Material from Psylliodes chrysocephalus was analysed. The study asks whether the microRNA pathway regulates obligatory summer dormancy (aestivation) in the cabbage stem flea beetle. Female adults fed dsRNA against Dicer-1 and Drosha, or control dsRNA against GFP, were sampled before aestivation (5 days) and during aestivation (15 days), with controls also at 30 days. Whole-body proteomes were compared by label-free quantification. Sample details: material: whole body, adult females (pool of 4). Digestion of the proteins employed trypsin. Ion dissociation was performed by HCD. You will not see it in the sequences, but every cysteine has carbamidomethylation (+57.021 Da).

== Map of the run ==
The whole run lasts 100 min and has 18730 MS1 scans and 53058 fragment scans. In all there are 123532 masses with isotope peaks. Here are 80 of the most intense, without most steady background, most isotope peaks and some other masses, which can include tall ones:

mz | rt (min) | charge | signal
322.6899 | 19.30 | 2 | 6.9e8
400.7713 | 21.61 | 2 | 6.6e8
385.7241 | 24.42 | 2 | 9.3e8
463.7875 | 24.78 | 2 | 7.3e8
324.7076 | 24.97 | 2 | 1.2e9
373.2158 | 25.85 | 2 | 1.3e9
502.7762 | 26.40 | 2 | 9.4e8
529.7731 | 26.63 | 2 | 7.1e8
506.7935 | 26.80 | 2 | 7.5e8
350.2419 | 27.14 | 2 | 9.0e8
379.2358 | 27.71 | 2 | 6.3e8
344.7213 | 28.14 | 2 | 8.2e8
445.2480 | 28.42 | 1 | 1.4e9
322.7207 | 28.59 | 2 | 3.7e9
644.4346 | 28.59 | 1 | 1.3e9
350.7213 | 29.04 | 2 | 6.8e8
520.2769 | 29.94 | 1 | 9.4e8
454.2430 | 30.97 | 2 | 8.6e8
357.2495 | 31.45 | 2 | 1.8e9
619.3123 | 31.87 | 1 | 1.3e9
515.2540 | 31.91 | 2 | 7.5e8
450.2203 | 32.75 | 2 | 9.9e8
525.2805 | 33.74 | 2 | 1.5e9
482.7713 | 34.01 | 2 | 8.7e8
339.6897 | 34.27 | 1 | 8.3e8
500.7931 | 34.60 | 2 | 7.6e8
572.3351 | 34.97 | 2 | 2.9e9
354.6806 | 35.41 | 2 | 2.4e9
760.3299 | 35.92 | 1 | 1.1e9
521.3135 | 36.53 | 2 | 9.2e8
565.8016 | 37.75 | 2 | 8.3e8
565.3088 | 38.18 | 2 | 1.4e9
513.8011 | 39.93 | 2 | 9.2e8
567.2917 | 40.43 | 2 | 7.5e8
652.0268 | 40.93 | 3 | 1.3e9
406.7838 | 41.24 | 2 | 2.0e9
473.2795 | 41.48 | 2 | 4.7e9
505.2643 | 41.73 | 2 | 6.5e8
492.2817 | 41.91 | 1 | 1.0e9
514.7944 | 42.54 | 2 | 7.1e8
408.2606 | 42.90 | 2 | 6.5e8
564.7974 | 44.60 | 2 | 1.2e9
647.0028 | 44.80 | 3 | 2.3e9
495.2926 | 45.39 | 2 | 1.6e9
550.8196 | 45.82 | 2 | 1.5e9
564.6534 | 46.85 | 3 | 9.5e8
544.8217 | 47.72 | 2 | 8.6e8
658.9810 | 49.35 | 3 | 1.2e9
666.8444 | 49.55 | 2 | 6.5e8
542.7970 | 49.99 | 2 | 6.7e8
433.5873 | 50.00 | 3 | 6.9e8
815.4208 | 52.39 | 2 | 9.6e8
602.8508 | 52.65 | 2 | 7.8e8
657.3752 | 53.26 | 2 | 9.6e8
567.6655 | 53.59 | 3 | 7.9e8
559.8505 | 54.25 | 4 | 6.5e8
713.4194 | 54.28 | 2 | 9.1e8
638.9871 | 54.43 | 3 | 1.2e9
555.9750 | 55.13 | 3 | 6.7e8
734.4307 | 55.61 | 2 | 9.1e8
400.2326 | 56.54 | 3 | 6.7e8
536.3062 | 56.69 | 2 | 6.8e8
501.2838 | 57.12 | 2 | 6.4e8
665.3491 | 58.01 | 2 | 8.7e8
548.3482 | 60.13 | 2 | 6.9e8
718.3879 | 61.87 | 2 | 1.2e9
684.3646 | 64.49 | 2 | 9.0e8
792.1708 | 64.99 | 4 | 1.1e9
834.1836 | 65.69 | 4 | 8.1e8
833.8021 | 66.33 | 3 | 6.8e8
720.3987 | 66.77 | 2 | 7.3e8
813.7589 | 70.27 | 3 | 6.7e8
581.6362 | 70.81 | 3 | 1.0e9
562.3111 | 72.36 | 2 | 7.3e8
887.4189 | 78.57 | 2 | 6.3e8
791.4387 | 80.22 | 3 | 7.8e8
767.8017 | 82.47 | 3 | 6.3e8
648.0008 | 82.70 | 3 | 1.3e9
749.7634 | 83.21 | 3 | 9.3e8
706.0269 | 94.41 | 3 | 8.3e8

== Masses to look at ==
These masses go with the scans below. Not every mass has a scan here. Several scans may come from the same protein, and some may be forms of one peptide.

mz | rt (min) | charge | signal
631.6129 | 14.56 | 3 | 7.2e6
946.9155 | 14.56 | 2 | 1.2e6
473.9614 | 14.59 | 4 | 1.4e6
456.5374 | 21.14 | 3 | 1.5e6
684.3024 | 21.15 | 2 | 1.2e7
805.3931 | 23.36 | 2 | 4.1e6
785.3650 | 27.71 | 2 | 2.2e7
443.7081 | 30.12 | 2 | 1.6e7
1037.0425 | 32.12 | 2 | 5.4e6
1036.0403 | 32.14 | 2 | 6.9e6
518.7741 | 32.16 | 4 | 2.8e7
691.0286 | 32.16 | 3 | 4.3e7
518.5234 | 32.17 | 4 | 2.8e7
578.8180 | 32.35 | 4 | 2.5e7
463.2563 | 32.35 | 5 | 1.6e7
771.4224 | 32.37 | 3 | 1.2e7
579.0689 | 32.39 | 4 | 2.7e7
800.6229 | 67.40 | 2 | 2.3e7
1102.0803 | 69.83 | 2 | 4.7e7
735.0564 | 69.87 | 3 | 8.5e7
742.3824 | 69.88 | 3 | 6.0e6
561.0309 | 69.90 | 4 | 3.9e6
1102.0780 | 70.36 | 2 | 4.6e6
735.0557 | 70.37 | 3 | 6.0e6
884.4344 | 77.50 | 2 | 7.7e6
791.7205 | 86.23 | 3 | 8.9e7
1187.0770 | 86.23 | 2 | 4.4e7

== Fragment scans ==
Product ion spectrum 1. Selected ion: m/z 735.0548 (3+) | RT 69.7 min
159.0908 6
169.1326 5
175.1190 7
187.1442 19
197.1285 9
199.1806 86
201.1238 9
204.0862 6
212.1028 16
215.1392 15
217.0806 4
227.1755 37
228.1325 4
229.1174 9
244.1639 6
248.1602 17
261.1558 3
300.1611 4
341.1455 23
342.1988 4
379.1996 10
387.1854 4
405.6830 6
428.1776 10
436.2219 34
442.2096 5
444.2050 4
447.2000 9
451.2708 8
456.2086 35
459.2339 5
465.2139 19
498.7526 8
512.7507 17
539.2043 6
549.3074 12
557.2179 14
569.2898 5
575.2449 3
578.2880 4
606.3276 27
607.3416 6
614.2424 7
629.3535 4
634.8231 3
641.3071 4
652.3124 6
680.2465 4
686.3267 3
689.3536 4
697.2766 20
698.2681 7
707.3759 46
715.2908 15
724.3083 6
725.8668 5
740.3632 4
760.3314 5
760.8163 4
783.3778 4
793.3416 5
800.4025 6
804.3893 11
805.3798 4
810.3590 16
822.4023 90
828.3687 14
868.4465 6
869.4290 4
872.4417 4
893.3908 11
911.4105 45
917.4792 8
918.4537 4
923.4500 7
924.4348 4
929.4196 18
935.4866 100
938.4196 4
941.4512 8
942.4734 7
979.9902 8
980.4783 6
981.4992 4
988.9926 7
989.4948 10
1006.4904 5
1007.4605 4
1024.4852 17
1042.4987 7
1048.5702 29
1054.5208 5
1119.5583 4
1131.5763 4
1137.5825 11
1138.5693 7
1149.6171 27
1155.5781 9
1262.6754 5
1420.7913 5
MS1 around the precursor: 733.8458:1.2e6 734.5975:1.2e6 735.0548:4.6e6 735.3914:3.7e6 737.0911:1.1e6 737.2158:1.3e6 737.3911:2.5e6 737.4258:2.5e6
Best match: IIPNESEGTLTIIDTGIGMTK (prob. 0.99)
Source protein: Heat shock protein 83 (PSYICH_LOCUS6108, A0A9P0GD21)
Assigned peaks: internal TL-CO = 187.1442, internal TL-H2O = 197.1285, a2 = 199.1806, internal ID-CO = 201.1238, internal PN = 212.1028, internal TL = 215.1392, internal ES = 217.0806, b2 = 227.1755, internal GIG = 228.1325, internal ID = 229.1174, y2 = 248.1602, internal PNE = 341.1455, y3 = 379.1996, internal IDTG = 387.1854, internal PNES = 428.1776, y4 = 436.2219, y5 = 549.3074, internal PNESE = 557.2179, y6 = 606.3276, internal PNESEG = 614.2424, y7 = 707.3759, y8-H2O = 804.3893, y8-NH3 = 805.3798, y8 = 822.4023, y9-H2O = 917.4792, y9-NH3 = 918.4537, b9-H2O = 923.4500, b9-NH3 = 924.4348, y9 = 935.4866, b9 = 941.4512, y19-H2O++ = 979.9902, y19-NH3++ = 980.4783, y19++ = 988.9926, y19++ isotope = 989.4948, y10 = 1048.5702, b11-H2O = 1137.5825, b11-NH3 = 1138.5693, y11 = 1149.6171, b11 = 1155.5781

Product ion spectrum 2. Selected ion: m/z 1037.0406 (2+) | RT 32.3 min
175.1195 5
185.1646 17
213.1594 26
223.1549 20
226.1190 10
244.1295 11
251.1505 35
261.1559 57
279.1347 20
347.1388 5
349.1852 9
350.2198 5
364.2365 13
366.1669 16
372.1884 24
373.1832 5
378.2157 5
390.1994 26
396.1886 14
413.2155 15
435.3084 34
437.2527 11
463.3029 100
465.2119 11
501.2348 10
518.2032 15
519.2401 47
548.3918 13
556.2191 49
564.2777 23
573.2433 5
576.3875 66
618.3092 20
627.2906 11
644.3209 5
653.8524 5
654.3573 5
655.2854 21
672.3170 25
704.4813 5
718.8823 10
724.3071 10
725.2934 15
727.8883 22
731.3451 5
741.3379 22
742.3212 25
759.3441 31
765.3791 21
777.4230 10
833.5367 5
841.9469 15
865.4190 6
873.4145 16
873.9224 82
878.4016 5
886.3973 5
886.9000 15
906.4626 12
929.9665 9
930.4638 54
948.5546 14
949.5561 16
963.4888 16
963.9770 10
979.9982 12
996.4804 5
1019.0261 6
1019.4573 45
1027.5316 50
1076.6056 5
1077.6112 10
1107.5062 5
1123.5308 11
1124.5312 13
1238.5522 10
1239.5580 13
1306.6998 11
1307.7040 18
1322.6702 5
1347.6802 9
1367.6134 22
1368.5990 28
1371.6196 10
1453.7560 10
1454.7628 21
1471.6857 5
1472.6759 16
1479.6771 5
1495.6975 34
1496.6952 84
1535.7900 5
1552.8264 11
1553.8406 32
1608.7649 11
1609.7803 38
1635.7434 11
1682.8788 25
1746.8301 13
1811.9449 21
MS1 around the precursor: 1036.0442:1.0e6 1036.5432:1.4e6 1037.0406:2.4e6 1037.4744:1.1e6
Best match: IVLHIKEDQTEFVEENK picked at isotope +2 (prob. 0.95)
Source protein: Heat shock protein 83 (PSYICH_LOCUS6108, A0A9P0GD21)
Assigned peaks: a2 = 185.1646, b2 = 213.1594, y2-NH3 = 244.1295, y2 = 261.1559, internal VLH = 350.2198, internal LHI = 364.2365, y3-H2O = 372.1884, y3 = 390.1994, a4 = 435.3084, b4 = 463.3029, y4-H2O = 501.2348, y4 = 519.2401, a5 = 548.3918, b5 = 576.3875, y5 = 618.3092, b11++ = 653.8524, b11++ isotope = 654.3573, b6 = 704.4813, b12-NH3++ = 718.8823, y6 = 765.3791, b7 = 833.5367, y14++ = 873.4145, y14++ isotope = 873.9224, y15++ = 929.9665, y15++ isotope = 930.4638, b8 = 948.5546, b8 isotope = 949.5561, precursor-NH3++ = 1027.5316, b9 = 1076.6056, b9 isotope = 1077.6112, y9 = 1123.5308, y9 isotope = 1124.5312, y10 = 1238.5522, y10 isotope = 1239.5580, b11 = 1306.6998, b11 isotope = 1307.7040, y11 = 1367.6134, b12 = 1453.7560, b12 isotope = 1454.7628, y12 = 1495.6975, y12 isotope = 1496.6952, b13-NH3 = 1535.7900, b13 = 1552.8264, b13 isotope = 1553.8406, y13 = 1608.7649, y13 isotope = 1609.7803

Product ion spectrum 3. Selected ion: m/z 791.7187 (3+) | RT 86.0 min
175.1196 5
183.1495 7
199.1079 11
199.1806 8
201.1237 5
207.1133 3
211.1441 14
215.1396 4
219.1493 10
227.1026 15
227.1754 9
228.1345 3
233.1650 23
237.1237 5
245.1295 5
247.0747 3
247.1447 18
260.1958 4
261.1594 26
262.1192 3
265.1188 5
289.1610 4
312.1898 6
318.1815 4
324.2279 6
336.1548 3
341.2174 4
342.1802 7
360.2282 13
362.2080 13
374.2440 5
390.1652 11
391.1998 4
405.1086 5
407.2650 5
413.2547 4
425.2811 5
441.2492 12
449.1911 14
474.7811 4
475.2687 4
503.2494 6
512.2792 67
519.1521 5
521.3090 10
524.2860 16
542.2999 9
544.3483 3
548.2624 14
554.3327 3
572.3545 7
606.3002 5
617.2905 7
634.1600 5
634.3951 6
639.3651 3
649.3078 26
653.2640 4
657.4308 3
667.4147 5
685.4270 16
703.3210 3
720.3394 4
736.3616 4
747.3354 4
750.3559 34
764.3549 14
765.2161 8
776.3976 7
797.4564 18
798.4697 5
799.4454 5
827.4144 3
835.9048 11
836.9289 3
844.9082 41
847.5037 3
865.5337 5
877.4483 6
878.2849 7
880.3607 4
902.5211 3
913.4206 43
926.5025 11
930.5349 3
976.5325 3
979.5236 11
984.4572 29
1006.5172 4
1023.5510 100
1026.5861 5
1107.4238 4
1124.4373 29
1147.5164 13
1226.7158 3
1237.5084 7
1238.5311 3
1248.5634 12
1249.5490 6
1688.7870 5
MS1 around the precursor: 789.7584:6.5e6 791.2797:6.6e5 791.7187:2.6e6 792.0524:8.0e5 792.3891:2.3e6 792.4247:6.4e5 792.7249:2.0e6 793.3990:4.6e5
Best match: VFIMDNCEDLIPEYLNFIK (prob. 0.99)
Source protein: Heat shock protein 83 (PSYICH_LOCUS6108, A0A9P0GD21)
Assigned peaks: a2 = 219.1493, b2 = 247.1447, y2 = 260.1958, y4++ = 261.1594, internal LIP = 324.2279, b3 = 360.2282, internal PEY = 390.1652, internal YLN = 391.1998, internal CED = 405.1086, y3 = 407.2650, internal IPEY = 503.2494, y8++ = 512.2792, internal DNCE = 519.1521, y4 = 521.3090, b5 = 606.3002, internal PEYLN = 617.2905, y5 = 634.3951, b6 = 720.3394, y6 = 797.4564, y13++ = 827.4144, b7 = 880.3607, y7 = 926.5025, y8-NH3 = 1006.5172, y8 = 1023.5510, b9-NH3 = 1107.4238, b9 = 1124.4373

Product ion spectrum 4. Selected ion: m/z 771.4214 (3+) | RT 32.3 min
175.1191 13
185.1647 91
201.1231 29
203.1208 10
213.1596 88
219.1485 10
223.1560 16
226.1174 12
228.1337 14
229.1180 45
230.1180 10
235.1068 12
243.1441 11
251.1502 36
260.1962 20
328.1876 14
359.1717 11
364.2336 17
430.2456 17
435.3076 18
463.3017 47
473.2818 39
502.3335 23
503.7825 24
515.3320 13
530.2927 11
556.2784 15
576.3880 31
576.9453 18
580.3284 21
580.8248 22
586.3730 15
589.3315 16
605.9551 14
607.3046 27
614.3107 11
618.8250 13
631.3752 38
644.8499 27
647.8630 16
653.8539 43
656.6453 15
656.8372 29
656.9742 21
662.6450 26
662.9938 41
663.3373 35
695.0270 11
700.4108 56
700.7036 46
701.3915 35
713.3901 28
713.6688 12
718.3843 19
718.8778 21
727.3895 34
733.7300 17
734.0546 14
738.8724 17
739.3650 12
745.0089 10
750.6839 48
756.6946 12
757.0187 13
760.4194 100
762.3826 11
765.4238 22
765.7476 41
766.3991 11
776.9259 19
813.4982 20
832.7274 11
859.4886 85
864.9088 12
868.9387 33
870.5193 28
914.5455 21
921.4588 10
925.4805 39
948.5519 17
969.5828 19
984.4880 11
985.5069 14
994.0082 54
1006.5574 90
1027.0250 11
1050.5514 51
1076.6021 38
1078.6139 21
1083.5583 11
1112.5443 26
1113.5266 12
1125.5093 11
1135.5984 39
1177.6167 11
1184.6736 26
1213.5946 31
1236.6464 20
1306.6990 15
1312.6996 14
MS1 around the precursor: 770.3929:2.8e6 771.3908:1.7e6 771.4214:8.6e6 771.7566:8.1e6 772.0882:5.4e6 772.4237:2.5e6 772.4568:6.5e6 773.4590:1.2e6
Best match: IVLHIKEDQTEFVEENKIK (prob. 0.99)
Source protein: Heat shock protein 83 (PSYICH_LOCUS6108, A0A9P0GD21)
Assigned peaks: a2 = 185.1647, internal VE-CO = 201.1231, b2 = 213.1596, internal LH-CO = 223.1560, internal VE = 229.1180, internal NK = 243.1441, internal LH = 251.1502, y2 = 260.1962, internal LHI = 364.2336, y7++ = 430.2456, a4 = 435.3076, b4 = 463.3017, y4 = 502.3335, y8++ = 503.7825, b9-NH3++ = 530.2927, b5 = 576.3880, b10-H2O++ = 580.3284, b10-NH3++ = 580.8248, b10++ = 589.3315, y10++ = 618.8250, y5 = 631.3752, b11-H2O++ = 644.8499, b11++ = 653.8539, y17+++ = 700.7036, b12-H2O++ = 718.3843, b12-NH3++ = 718.8778, b12++ = 727.3895, y18+++ = 733.7300, y6 = 760.4194, precursor-H2O+++ = 765.4238, precursor-NH3+++ = 765.7476, b13++ = 776.9259, y7 = 859.4886, y14++ = 868.9387, y15++ = 925.4805, b8 = 948.5519, y16++ = 994.0082, y8 = 1006.5574, b17++ = 1027.0250, y17++ = 1050.5514, b9 = 1076.6021, y9 = 1135.5984, y10 = 1236.6464, b11 = 1306.6990

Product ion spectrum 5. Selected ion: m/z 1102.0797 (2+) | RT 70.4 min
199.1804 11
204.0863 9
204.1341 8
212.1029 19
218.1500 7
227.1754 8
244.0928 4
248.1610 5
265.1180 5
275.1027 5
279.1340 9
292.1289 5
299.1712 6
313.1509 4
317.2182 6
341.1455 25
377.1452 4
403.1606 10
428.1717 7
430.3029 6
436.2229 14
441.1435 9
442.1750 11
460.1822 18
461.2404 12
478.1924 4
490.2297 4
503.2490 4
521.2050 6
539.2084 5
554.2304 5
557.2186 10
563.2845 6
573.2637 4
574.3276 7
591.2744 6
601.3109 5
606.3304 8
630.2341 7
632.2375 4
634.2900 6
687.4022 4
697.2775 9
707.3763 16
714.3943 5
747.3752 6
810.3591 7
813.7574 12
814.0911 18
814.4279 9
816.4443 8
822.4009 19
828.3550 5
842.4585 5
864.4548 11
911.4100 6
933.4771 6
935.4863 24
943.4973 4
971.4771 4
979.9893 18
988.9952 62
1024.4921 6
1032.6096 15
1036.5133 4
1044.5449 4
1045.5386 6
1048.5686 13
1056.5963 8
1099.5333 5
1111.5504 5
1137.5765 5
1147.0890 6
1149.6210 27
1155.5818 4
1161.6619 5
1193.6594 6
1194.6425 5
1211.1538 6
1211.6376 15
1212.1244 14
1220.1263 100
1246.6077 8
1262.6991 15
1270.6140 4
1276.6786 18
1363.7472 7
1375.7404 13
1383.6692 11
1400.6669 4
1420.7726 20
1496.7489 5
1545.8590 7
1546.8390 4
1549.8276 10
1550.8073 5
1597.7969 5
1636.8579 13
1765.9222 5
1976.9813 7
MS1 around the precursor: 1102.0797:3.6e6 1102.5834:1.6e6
The same neutral mass as scan 1, at another charge. The peaks in common include scan 1's y4, y6, y7, y8, y9, y10, y11 and y19++.
Best match: IIPNESEGTLTIIDTGIGMTK (prob. 0.99)
Source protein: Heat shock protein 83 (PSYICH_LOCUS6108, A0A9P0GD21)
Assigned peaks: a2 = 199.1804, b2 = 227.1754, y2 = 248.1610, internal PNE = 341.1455, y4 = 436.2229, internal PNESE = 557.2186, y6 = 606.3304, y7 = 707.3763, y8 = 822.4009, y9 = 935.4863, y19-H2O++ = 979.9893, y19++ = 988.9952, y20++ = 1045.5386, y10 = 1048.5686, b11-H2O = 1137.5765, y11 = 1149.6210, b11 = 1155.5818, y12 = 1262.6991, y13 = 1363.7472, y14 = 1420.7726, y15 = 1549.8276, y16 = 1636.8579, y19 = 1976.9813

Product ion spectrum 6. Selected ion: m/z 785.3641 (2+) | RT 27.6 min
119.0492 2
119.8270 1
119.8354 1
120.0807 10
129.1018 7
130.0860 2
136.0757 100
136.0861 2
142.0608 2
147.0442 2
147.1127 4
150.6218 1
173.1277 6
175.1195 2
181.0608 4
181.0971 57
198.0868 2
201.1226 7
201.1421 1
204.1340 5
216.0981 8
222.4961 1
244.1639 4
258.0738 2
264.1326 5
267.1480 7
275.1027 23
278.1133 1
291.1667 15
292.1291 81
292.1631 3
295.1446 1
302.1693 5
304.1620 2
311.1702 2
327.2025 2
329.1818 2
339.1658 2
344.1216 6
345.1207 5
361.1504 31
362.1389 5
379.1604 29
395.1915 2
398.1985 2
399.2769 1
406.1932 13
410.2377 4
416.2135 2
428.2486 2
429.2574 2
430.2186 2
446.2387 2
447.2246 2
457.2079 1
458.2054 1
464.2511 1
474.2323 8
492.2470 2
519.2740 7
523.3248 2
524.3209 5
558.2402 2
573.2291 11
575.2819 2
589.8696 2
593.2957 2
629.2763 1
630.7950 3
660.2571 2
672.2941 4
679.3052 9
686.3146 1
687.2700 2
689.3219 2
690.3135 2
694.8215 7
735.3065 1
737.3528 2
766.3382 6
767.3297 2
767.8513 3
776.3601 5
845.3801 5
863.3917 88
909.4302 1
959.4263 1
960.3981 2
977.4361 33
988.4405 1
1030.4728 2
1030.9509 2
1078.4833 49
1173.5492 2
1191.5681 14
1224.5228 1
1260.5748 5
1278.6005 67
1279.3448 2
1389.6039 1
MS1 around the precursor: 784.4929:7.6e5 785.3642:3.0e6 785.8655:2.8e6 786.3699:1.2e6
Best match: YQSLTNPSCLDSGK (prob. 0.99)
Source protein: Heat shock protein 83 (PSYICH_LOCUS6108, A0A9P0GD21)
Assigned peaks: y1-H2O = 129.1018, y1-NH3 = 130.0860, Y immonium = 136.0757, y1 = 147.1127, internal SL-CO = 173.1277, internal QS-H2O = 198.0868, internal SL = 201.1226, y2 = 204.1340, internal QS = 216.0981, a2 = 264.1326, b2-NH3 = 275.1027, y3 = 291.1667, b2 = 292.1291, internal SLT = 302.1693, internal QSL-H2O = 311.1702, internal QSL = 329.1818, internal PSC = 345.1207, b3-H2O = 361.1504, b3-NH3 = 362.1389, b3 = 379.1604, y4 = 406.1932, internal SLTN = 416.2135, internal PSCL = 458.2054, a4 = 464.2511, b4-H2O = 474.2323, b4 = 492.2470, y5 = 519.2740, b5-H2O = 575.2819, b5 = 593.2957, y12-H2O++ = 630.7950, y6 = 679.3052, b6-H2O = 689.3219, b6-NH3 = 690.3135, y13-H2O++ = 694.8215, y7 = 766.3382, precursor-H2O++ = 776.3601, y8-H2O = 845.3801, y8 = 863.3917, y9-H2O = 959.4263, y9 = 977.4361, y10 = 1078.4833, y11-H2O = 1173.5492, y11 = 1191.5681, y12 = 1278.6005

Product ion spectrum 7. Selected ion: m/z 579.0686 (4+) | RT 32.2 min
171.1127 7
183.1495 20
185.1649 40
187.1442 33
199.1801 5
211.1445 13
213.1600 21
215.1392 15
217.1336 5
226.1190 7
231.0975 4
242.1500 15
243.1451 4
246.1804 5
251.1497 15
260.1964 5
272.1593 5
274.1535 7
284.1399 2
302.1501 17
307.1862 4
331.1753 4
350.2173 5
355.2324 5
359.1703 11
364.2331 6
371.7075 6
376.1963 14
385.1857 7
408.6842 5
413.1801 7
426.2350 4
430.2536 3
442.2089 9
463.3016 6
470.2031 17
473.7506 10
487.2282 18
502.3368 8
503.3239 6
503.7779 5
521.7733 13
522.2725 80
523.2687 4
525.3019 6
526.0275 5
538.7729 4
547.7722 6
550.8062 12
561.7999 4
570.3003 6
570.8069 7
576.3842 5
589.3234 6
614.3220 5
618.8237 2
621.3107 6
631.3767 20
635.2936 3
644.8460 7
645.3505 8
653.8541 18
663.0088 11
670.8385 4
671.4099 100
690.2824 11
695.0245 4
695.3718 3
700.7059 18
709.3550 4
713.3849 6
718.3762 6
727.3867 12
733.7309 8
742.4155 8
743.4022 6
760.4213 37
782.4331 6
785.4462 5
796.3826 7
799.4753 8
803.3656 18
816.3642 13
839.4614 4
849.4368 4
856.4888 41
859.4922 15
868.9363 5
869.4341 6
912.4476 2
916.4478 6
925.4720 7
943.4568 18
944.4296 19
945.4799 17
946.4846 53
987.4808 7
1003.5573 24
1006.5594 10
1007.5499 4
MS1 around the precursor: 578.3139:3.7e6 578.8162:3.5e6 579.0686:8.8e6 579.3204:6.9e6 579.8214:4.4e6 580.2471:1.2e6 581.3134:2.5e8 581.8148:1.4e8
Best match: IVLHIKEDQTEFVEENKIK picked at isotope +1 (prob. 0.99)
Source protein: Heat shock protein 83 (PSYICH_LOCUS6108, A0A9P0GD21)
Assigned peaks: a2 = 185.1649, b2 = 213.1600, y2 = 260.1964, y5-H2O++ = 307.1862, internal VLH = 350.2173, internal LHI = 364.2331, y6-H2O++ = 371.7075, y7++ = 430.2536, b4 = 463.3016, y4 = 502.3368, y8++ = 503.7779, b5 = 576.3842, b10++ = 589.3234, y10++ = 618.8237, y5 = 631.3767, b11-H2O++ = 644.8460, b11-NH3++ = 645.3505, b11++ = 653.8541, y16+++ = 663.0088, y17+++ = 700.7059, b12-H2O++ = 718.3762, b12++ = 727.3867, y18+++ = 733.7309, y6-H2O = 742.4155, y6-NH3 = 743.4022, y6 = 760.4213, y13-NH3++ = 796.3826, y7 = 859.4922, y14++ = 868.9363, y14++ isotope = 869.4341, y15++ = 925.4720, y8 = 1006.5594

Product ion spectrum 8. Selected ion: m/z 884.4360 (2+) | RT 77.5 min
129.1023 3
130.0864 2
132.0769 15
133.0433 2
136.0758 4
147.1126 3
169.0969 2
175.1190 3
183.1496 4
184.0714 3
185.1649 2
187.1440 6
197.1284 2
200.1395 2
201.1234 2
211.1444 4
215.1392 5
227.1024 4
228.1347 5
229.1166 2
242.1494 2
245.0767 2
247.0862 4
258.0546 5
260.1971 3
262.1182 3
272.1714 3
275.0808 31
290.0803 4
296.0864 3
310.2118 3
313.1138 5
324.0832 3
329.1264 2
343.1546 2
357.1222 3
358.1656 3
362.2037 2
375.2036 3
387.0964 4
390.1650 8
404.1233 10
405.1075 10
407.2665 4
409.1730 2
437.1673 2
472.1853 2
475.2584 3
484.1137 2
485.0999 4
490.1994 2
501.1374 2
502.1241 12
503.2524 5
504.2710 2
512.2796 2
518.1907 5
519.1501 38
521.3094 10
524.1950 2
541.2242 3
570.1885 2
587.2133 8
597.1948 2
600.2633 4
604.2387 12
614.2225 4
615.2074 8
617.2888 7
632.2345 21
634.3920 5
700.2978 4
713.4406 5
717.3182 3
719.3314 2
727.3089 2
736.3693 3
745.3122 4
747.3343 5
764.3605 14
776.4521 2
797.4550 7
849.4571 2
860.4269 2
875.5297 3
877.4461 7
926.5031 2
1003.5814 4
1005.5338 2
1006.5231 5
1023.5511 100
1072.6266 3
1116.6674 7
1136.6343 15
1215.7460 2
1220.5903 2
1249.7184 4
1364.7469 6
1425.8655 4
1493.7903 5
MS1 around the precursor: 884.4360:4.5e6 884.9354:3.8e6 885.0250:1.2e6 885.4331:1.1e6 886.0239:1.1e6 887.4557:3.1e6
Relative to scan 3, this peptide measures about 605.28 Da lighter. Recurring here: that scan's y2, y3, y4, y5, y6, y7, y8 and y8++. Moved by the same mass: scan 3's b7 to 275.0808 (b2 here), b9 to 519.1501 (b4 here).
Best match: NCEDLIPEYLNFIK (prob. 0.99)
Source protein: Heat shock protein 83 (PSYICH_LOCUS6108, A0A9P0GD21)
Assigned peaks: y1-H2O = 129.1023, y1-NH3 = 130.0864, C(cam) immonium = 133.0433, Y immonium = 136.0758, y1 = 147.1126, internal IP-CO = 183.1496, internal LN-CO = 200.1395, internal DL-CO = 201.1234, internal IP = 211.1444, internal PE = 227.1024, internal LN = 228.1347, internal DL = 229.1166, internal ED = 245.0767, a2 = 247.0862, b2-NH3 = 258.0546, y2 = 260.1971, internal NF = 262.1182, b2 = 275.0808, internal CE = 290.0803, internal LNF = 375.2036, b3-NH3 = 387.0964, internal PEY = 390.1650, b3 = 404.1233, internal CED = 405.1075, y3 = 407.2665, b4-H2O = 501.1374, b4-NH3 = 502.1241, internal IPEY = 503.2524, y8++ = 512.2796, internal CEDL = 518.1907, b4 = 519.1501, y4 = 521.3094, a5 = 604.2387, b5-H2O = 614.2225, b5-NH3 = 615.2074, internal PEYLN = 617.2888, b5 = 632.2345, y5 = 634.3920, a6 = 717.3182, b6-H2O = 727.3089, b6 = 745.3122, internal PEYLNF = 764.3605, y6 = 797.4550, y7 = 926.5031, y8-H2O = 1005.5338, y8-NH3 = 1006.5231, y8 = 1023.5511, y9 = 1136.6343, y10 = 1249.7184, y11 = 1364.7469, y12 = 1493.7903

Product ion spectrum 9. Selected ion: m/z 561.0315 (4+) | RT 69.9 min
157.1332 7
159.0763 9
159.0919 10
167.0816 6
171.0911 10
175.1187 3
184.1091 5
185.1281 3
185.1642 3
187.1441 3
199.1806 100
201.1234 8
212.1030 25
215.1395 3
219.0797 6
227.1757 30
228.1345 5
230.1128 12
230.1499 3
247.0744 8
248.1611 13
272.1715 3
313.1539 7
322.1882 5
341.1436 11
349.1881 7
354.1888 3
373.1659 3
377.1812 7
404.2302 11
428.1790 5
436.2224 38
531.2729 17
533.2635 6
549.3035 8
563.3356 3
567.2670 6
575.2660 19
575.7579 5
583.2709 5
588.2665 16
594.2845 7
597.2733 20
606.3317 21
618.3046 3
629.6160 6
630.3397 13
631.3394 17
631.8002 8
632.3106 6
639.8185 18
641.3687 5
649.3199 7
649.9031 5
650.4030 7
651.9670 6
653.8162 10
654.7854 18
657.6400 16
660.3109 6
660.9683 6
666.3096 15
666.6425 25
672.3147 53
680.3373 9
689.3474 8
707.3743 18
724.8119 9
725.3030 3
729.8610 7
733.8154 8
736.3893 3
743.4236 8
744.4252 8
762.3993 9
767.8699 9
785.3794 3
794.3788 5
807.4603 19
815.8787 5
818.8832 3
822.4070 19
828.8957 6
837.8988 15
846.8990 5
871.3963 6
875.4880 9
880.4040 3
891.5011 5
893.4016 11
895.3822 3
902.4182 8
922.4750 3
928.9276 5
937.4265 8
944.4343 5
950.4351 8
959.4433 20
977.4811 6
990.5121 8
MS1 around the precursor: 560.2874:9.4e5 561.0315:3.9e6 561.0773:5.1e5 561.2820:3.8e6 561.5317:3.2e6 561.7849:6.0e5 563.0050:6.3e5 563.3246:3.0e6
Best match: no peptide assigned

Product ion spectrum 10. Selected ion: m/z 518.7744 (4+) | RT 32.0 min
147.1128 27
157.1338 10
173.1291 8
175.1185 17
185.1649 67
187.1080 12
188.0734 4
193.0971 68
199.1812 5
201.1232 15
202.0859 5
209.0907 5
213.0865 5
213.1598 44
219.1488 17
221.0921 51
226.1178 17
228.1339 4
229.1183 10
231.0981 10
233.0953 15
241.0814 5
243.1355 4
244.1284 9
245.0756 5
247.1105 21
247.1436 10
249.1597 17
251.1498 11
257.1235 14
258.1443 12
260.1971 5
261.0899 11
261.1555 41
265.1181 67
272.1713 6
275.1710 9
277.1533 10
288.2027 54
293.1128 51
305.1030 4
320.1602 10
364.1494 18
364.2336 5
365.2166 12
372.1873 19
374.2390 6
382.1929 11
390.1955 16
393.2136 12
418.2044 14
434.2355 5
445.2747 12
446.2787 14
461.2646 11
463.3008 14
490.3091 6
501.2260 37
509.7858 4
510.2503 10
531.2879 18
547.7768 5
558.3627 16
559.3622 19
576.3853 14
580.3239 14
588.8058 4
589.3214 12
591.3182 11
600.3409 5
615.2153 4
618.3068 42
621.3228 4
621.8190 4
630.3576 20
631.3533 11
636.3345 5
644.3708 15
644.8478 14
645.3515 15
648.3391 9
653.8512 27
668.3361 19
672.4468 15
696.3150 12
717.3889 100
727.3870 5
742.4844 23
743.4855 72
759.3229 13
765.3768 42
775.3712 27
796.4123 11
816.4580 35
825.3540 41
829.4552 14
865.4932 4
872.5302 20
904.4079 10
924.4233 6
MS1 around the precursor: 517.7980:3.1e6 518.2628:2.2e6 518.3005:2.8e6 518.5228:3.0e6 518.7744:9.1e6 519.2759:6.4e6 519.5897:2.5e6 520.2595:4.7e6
Best match: IVLHIKEDQTEFVEENK picked at isotope +1 (prob. 0.99)
Source protein: Heat shock protein 83 (PSYICH_LOCUS6108, A0A9P0GD21)
Assigned peaks: y1 = 147.1128, a2 = 185.1649, b2 = 213.1598, y2-NH3 = 244.1284, y2 = 261.1555, internal LHI = 364.2336, y3-H2O = 372.1873, y3 = 390.1955, b4 = 463.3008, y4-H2O = 501.2260, b5 = 576.3853, b10-H2O++ = 580.3239, y5 = 618.3068, b11-H2O++ = 644.8478, b11-H2O++ isotope = 645.3515, b11++ = 653.8512, b12++ = 727.3870, y6 = 765.3768

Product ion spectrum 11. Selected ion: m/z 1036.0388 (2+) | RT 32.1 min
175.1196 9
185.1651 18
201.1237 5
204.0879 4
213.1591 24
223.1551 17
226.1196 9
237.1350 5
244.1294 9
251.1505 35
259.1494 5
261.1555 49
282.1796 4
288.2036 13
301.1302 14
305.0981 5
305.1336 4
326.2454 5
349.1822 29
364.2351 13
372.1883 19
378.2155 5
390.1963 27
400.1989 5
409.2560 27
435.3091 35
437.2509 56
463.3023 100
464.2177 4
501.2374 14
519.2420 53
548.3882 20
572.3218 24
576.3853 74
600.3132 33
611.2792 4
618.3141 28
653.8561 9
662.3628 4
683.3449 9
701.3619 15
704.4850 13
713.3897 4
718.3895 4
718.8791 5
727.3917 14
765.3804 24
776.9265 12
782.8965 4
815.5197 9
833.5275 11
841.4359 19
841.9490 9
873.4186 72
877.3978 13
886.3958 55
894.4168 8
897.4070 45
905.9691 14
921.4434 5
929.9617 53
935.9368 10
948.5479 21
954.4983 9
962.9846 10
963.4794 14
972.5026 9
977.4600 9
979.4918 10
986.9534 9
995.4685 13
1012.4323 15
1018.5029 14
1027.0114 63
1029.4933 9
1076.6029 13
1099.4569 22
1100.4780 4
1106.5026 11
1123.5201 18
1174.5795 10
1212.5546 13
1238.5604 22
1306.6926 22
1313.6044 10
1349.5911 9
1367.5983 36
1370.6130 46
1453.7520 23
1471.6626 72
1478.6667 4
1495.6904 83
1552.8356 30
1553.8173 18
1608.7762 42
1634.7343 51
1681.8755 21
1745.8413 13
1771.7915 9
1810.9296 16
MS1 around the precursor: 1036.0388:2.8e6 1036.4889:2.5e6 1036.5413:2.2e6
Relative to scan 4, the neutral mass is about 241.18 Da lighter. Shared peaks include scan 4's b4, b5, b8, b9, b11, b11++, b12++ and b13++. Shifted by that mass: that scan's y4 to 261.1555 (y2 here), y5 to 390.1963 (y3 here), y6 to 519.2420 (y4 here), y7 to 618.3141 (y5 here), y8 to 765.3804 (y6 here).
Best match: IVLHIKEDQTEFVEENK (prob. 0.99)
Source protein: Heat shock protein 83 (PSYICH_LOCUS6108, A0A9P0GD21)
Assigned peaks: a2 = 185.1651, b2 = 213.1591, internal LH-CO = 223.1551, y2-NH3 = 244.1294, internal LH = 251.1505, y2 = 261.1555, b3 = 326.2454, internal LHI = 364.2351, y3-H2O = 372.1883, y3 = 390.1963, a4 = 435.3091, b4 = 463.3023, y4-H2O = 501.2374, y4 = 519.2420, a5 = 548.3882, b5 = 576.3853, y10-NH3++ = 611.2792, y5 = 618.3141, b11++ = 653.8561, b6 = 704.4850, b12-H2O++ = 718.3895, b12-NH3++ = 718.8791, b12++ = 727.3917, y6 = 765.3804, b13++ = 776.9265, b7-H2O = 815.5197, b7 = 833.5275, b14++ = 841.4359, y14++ = 873.4186, y7-NH3 = 877.3978, y7 = 894.4168, b15++ = 905.9691, y15-NH3++ = 921.4434, y15++ = 929.9617, b8 = 948.5479, b16++ = 962.9846, b16++ isotope = 963.4794, y8-H2O = 977.4600, y16++ = 979.4918, y8 = 995.4685, b9 = 1076.6029, y9-NH3 = 1106.5026, y9 = 1123.5201, y10 = 1238.5604, b11 = 1306.6926, y11-H2O = 1349.5911, y11 = 1367.5983, b12 = 1453.7520, y12-NH3 = 1478.6667, y12 = 1495.6904, b13 = 1552.8356, y13 = 1608.7762, b14 = 1681.8755, y14 = 1745.8413, b15 = 1810.9296
Probable second peptide in the scan: VTVHYTGTLSDGTQFDSSR (2+), giving y1 = 175.1196, b2 = 201.1237, y3 = 349.1822, b4 = 437.2509, b5 = 600.3132, b6 = 701.3619, y8 = 897.4070, y9 = 1012.4323, y10 = 1099.4569, b11 = 1174.5795, y11 = 1212.5546, y12 = 1313.6044, y13 = 1370.6130, y14 = 1471.6626, y15 = 1634.7343, y16 = 1771.7915

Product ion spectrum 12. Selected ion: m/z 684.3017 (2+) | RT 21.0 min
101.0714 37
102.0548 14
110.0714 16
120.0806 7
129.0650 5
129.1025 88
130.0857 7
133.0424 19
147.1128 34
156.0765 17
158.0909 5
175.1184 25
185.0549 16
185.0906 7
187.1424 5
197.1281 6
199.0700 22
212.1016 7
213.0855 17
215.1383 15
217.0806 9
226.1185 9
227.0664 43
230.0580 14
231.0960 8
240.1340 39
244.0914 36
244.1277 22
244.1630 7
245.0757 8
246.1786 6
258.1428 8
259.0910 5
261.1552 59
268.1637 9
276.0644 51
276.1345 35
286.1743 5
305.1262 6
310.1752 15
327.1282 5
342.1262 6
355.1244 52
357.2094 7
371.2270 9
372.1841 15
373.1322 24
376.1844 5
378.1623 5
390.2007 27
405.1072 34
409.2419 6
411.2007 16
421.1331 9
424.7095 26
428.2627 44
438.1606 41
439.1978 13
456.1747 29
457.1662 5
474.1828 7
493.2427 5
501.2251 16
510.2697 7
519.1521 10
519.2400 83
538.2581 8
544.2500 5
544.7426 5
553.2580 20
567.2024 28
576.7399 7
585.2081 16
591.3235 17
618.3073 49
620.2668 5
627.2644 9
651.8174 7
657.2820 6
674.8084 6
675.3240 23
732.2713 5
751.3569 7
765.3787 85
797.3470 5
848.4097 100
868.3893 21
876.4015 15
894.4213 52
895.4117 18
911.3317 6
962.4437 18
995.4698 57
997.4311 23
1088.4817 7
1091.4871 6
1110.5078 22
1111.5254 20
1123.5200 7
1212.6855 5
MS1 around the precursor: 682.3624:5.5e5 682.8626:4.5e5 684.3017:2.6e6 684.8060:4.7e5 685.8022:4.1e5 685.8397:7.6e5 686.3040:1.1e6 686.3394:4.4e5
Compared with scan 11, the neutral mass is about 703.47 Da lighter. The peaks in common include scan 11's y2, y3, y4, y5, y6, y7, y8 and y9. Shifted by that mass: that scan's b8 to 245.0757 (b2 here), b9 to 373.1322 (b3 here).
Best match: EDQTEFVEENK (prob. 0.99)
Source protein: Heat shock protein 83 (PSYICH_LOCUS6108, A0A9P0GD21)
Assigned peaks: Q immonium = 101.0714, a1 = 102.0548, F immonium = 120.0806, y1-H2O = 129.1025, y1-NH3 = 130.0857, y1 = 147.1128, a2 = 217.0806, b2-H2O = 227.0664, y2-NH3 = 244.1277, b2 = 245.0757, y2 = 261.1552, b3-H2O = 355.1244, y3-H2O = 372.1841, b3 = 373.1322, internal EFV = 376.1844, internal TEF = 378.1623, y3 = 390.2007, y7-NH3++ = 439.1978, b4-H2O = 456.1747, b4 = 474.1828, y4-H2O = 501.2251, y4 = 519.2400, y9-H2O++ = 553.2580, b5-H2O = 585.2081, y5 = 618.3073, b6-H2O = 732.2713, y6 = 765.3787, y7-H2O = 876.4015, y7 = 894.4213, y8 = 995.4698, y9 = 1123.5200

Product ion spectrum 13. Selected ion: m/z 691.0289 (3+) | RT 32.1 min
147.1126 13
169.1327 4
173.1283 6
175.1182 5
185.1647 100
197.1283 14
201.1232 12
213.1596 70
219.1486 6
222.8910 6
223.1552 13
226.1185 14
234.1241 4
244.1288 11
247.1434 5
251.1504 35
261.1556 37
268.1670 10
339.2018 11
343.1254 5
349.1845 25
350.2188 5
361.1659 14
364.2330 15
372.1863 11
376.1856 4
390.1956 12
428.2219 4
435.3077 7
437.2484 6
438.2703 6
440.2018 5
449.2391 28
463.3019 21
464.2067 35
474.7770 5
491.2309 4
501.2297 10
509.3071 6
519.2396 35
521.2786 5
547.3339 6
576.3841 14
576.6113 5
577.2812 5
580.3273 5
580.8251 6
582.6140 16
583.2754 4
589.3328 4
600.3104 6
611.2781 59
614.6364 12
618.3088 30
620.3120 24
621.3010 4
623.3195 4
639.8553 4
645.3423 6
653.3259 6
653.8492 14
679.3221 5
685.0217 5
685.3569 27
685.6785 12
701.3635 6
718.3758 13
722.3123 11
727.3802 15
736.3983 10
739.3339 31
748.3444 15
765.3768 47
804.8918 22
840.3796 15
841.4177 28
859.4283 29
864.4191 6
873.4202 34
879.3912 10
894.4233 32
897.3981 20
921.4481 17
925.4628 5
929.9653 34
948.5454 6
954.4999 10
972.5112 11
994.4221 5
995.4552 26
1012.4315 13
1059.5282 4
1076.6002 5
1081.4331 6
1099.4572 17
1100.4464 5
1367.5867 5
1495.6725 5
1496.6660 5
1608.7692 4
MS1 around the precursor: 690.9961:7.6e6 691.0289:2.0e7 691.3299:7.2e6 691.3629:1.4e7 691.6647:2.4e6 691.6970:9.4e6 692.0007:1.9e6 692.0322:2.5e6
Same neutral mass as scan 11, in a different charge state and at about the same time. Recurring here: scan 11's y6, y7, y8, y11, y12, y13, y14++ and y15++.
Best match: IVLHIKEDQTEFVEENK (prob. 0.99)
Source protein: Heat shock protein 83 (PSYICH_LOCUS6108, A0A9P0GD21)
Assigned peaks: y1 = 147.1126, a2 = 185.1647, b2 = 213.1596, internal FV-CO = 219.1486, internal LH-CO = 223.1552, y2-NH3 = 244.1288, internal FV = 247.1434, internal LH = 251.1504, y2 = 261.1556, internal VLH = 350.2188, internal LHI = 364.2330, y3-H2O = 372.1863, internal EFV = 376.1856, y3 = 390.1956, a4 = 435.3077, b4 = 463.3019, b8++ = 474.7770, y4-H2O = 501.2297, y4 = 519.2396, b5 = 576.3841, b10-H2O++ = 580.3273, b10-NH3++ = 580.8251, y14+++ = 582.6140, b10++ = 589.3328, y10-NH3++ = 611.2781, y5 = 618.3088, y15+++ = 620.3120, b11-NH3++ = 645.3423, b11++ = 653.8492, precursor-H2O+++ = 685.0217, precursor-NH3+++ = 685.3569, b12-H2O++ = 718.3758, b12++ = 727.3802, y12-H2O++ = 739.3339, y12++ = 748.3444, y6 = 765.3768, y13++ = 804.8918, y14-H2O++ = 864.4191, y14++ = 873.4202, y7 = 894.4233, y15-NH3++ = 921.4481, y15++ = 929.9653, b8 = 948.5454, y8 = 995.4552, b9 = 1076.6002, y11 = 1367.5867, y12 = 1495.6725, y12 isotope = 1496.6660, y13 = 1608.7692

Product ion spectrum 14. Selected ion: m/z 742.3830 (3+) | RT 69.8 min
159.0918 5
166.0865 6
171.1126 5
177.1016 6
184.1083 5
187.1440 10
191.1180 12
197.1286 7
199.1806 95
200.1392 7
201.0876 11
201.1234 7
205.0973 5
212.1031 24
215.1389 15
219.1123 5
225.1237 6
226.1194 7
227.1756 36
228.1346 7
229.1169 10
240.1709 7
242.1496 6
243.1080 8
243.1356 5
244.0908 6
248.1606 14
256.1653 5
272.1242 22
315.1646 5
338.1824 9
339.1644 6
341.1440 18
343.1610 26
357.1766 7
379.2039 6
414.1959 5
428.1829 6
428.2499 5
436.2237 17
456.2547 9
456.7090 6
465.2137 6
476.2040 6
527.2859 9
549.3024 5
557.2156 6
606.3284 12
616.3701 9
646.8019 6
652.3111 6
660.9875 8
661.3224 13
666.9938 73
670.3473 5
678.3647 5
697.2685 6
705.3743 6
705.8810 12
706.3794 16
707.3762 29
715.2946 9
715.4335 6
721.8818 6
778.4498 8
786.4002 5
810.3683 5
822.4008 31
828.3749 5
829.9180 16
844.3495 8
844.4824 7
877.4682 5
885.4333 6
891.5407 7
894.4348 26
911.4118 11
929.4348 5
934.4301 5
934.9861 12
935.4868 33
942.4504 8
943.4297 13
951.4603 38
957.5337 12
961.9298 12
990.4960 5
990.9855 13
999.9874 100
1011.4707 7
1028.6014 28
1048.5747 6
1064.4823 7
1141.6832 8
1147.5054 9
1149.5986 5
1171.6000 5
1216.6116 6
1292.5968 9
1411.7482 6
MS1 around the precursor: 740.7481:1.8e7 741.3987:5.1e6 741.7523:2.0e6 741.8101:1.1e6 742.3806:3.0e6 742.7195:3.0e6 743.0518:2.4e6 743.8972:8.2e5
Best match: no confident match

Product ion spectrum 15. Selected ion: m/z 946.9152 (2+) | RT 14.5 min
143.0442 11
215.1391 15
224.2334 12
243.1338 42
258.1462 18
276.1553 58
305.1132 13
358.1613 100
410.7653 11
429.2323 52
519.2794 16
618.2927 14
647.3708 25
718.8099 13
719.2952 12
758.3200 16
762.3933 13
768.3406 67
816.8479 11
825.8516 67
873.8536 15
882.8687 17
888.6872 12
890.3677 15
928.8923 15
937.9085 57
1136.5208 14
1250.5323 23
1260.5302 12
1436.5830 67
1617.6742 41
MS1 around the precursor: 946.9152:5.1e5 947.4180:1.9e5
Best match: IEDVGEDEDEDKKDEK (prob. 0.99)
Source protein: Heat shock protein 83 (PSYICH_LOCUS6108, A0A9P0GD21)
Assigned peaks: a2 = 215.1391, b2 = 243.1338, y2-H2O = 258.1462, y2 = 276.1553, b3 = 358.1613, y4 = 519.2794, y5 = 647.3708, y12++ = 718.8099, b7 = 758.3200, y6 = 762.3933, y13++ = 768.3406, y14-H2O++ = 816.8479, y14++ = 825.8516, b15++ = 873.8536, y15++ = 890.3677, precursor-H2O++ = 937.9085, y10 = 1250.5323, y12 = 1436.5830, b14 = 1617.6742

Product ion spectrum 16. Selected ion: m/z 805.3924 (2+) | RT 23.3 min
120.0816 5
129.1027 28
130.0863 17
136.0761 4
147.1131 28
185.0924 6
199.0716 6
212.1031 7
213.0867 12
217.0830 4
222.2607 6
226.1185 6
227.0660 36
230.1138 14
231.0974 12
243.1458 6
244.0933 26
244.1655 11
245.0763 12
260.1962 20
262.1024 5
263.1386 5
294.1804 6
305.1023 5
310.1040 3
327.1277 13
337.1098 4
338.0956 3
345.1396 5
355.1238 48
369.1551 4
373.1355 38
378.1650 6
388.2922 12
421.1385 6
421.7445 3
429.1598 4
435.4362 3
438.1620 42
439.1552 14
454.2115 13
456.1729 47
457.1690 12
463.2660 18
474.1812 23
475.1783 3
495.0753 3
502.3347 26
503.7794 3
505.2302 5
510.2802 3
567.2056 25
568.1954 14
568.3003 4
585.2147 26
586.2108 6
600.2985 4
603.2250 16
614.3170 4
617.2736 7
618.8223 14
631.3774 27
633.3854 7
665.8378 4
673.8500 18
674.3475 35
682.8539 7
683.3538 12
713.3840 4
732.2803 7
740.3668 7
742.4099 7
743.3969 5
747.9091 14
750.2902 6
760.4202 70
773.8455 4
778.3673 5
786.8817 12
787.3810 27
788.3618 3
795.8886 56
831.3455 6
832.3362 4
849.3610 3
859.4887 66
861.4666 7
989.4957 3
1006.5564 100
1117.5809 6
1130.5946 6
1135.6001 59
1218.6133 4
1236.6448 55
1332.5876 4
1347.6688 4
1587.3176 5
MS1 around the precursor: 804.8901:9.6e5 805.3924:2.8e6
Best match: EDQTEFVEENKIK picked at isotope +1 (prob. 0.99)
Source protein: Heat shock protein 83 (PSYICH_LOCUS6108, A0A9P0GD21)
Assigned peaks: F immonium = 120.0816, y1-H2O = 129.1027, y1-NH3 = 130.0863, y1 = 147.1131, internal QT-H2O = 212.1031, internal TE-H2O = 213.0867, a2 = 217.0830, b2-H2O = 227.0660, internal QT = 230.1138, internal TE = 231.0974, internal NK = 243.1458, internal DQ = 244.0933, b2 = 245.0763, y2 = 260.1962, a3 = 345.1396, b3-H2O = 355.1238, b3 = 373.1355, internal TEF = 378.1650, y3 = 388.2922, b4-H2O = 456.1729, b4 = 474.1812, y4 = 502.3347, y8++ = 503.7794, internal EFVE = 505.2302, y9++ = 568.3003, b5-H2O = 585.2147, b5 = 603.2250, y10++ = 618.8223, y5 = 631.3774, y11-H2O++ = 673.8500, y11-NH3++ = 674.3475, y11++ = 682.8539, y11++ isotope = 683.3538, b6-H2O = 732.2803, y12++ = 740.3668, y6-H2O = 742.4099, y6-NH3 = 743.3969, b6 = 750.2902, y6 = 760.4202, precursor-H2O++ = 795.8886, b7-H2O = 831.3455, b7-NH3 = 832.3362, b7 = 849.3610, y7 = 859.4887, y8 = 1006.5564, y9-H2O = 1117.5809, y9 = 1135.6001, y10 = 1236.6448, y11-NH3 = 1347.6688

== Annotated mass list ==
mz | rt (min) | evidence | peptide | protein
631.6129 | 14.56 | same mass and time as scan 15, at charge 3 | IEDVGEDEDEDKKDEK | Heat shock protein 83 (A0A9P0GD21)
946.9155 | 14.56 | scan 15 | IEDVGEDEDEDKKDEK | Heat shock protein 83 (A0A9P0GD21)
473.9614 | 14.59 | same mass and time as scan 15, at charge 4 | IEDVGEDEDEDKKDEK | Heat shock protein 83 (A0A9P0GD21)
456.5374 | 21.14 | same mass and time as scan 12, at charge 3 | EDQTEFVEENK | Heat shock protein 83 (A0A9P0GD21)
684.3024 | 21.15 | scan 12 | EDQTEFVEENK | Heat shock protein 83 (A0A9P0GD21)
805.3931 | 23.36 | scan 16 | EDQTEFVEENKIK picked at isotope +1 | Heat shock protein 83 (A0A9P0GD21)
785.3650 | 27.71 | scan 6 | YQSLTNPSCLDSGK | Heat shock protein 83 (A0A9P0GD21)
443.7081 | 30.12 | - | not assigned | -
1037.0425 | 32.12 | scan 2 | IVLHIKEDQTEFVEENK picked at isotope +2 | Heat shock protein 83 (A0A9P0GD21)
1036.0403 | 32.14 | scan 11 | IVLHIKEDQTEFVEENK | Heat shock protein 83 (A0A9P0GD21)
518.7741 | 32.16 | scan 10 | IVLHIKEDQTEFVEENK picked at isotope +1 | Heat shock protein 83 (A0A9P0GD21)
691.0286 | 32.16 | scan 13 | IVLHIKEDQTEFVEENK | Heat shock protein 83 (A0A9P0GD21)
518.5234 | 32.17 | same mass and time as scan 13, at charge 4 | IVLHIKEDQTEFVEENK | Heat shock protein 83 (A0A9P0GD21)
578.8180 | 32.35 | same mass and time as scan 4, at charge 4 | IVLHIKEDQTEFVEENKIK | Heat shock protein 83 (A0A9P0GD21)
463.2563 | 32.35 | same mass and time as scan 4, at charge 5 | IVLHIKEDQTEFVEENKIK | Heat shock protein 83 (A0A9P0GD21)
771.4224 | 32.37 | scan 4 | IVLHIKEDQTEFVEENKIK | Heat shock protein 83 (A0A9P0GD21)
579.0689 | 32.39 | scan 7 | IVLHIKEDQTEFVEENKIK picked at isotope +1 | Heat shock protein 83 (A0A9P0GD21)
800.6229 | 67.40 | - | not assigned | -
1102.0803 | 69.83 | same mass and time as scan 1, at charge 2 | IIPNESEGTLTIIDTGIGMTK | Heat shock protein 83 (A0A9P0GD21)
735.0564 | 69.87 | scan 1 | IIPNESEGTLTIIDTGIGMTK | Heat shock protein 83 (A0A9P0GD21)
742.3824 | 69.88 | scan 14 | not assigned | -
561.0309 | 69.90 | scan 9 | not assigned | -
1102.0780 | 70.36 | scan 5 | IIPNESEGTLTIIDTGIGMTK | Heat shock protein 83 (A0A9P0GD21)
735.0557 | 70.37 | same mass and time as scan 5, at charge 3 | IIPNESEGTLTIIDTGIGMTK | Heat shock protein 83 (A0A9P0GD21)
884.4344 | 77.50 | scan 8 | NCEDLIPEYLNFIK | Heat shock protein 83 (A0A9P0GD21)
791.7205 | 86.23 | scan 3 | VFIMDNCEDLIPEYLNFIK | Heat shock protein 83 (A0A9P0GD21)
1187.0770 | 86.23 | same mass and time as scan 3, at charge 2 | VFIMDNCEDLIPEYLNFIK | Heat shock protein 83 (A0A9P0GD21)

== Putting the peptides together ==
- Scans 1, 2, 3, 4, 5, 6, 7, 8, 10, 11, 12, 13, 15 and 16: 9 peptides of Heat shock protein 83 (PSYICH_LOCUS6108, A0A9P0GD21). These scans cover residues 54-67, 73-93, 179-197, 245-260 and 355-373 of its 719 residues.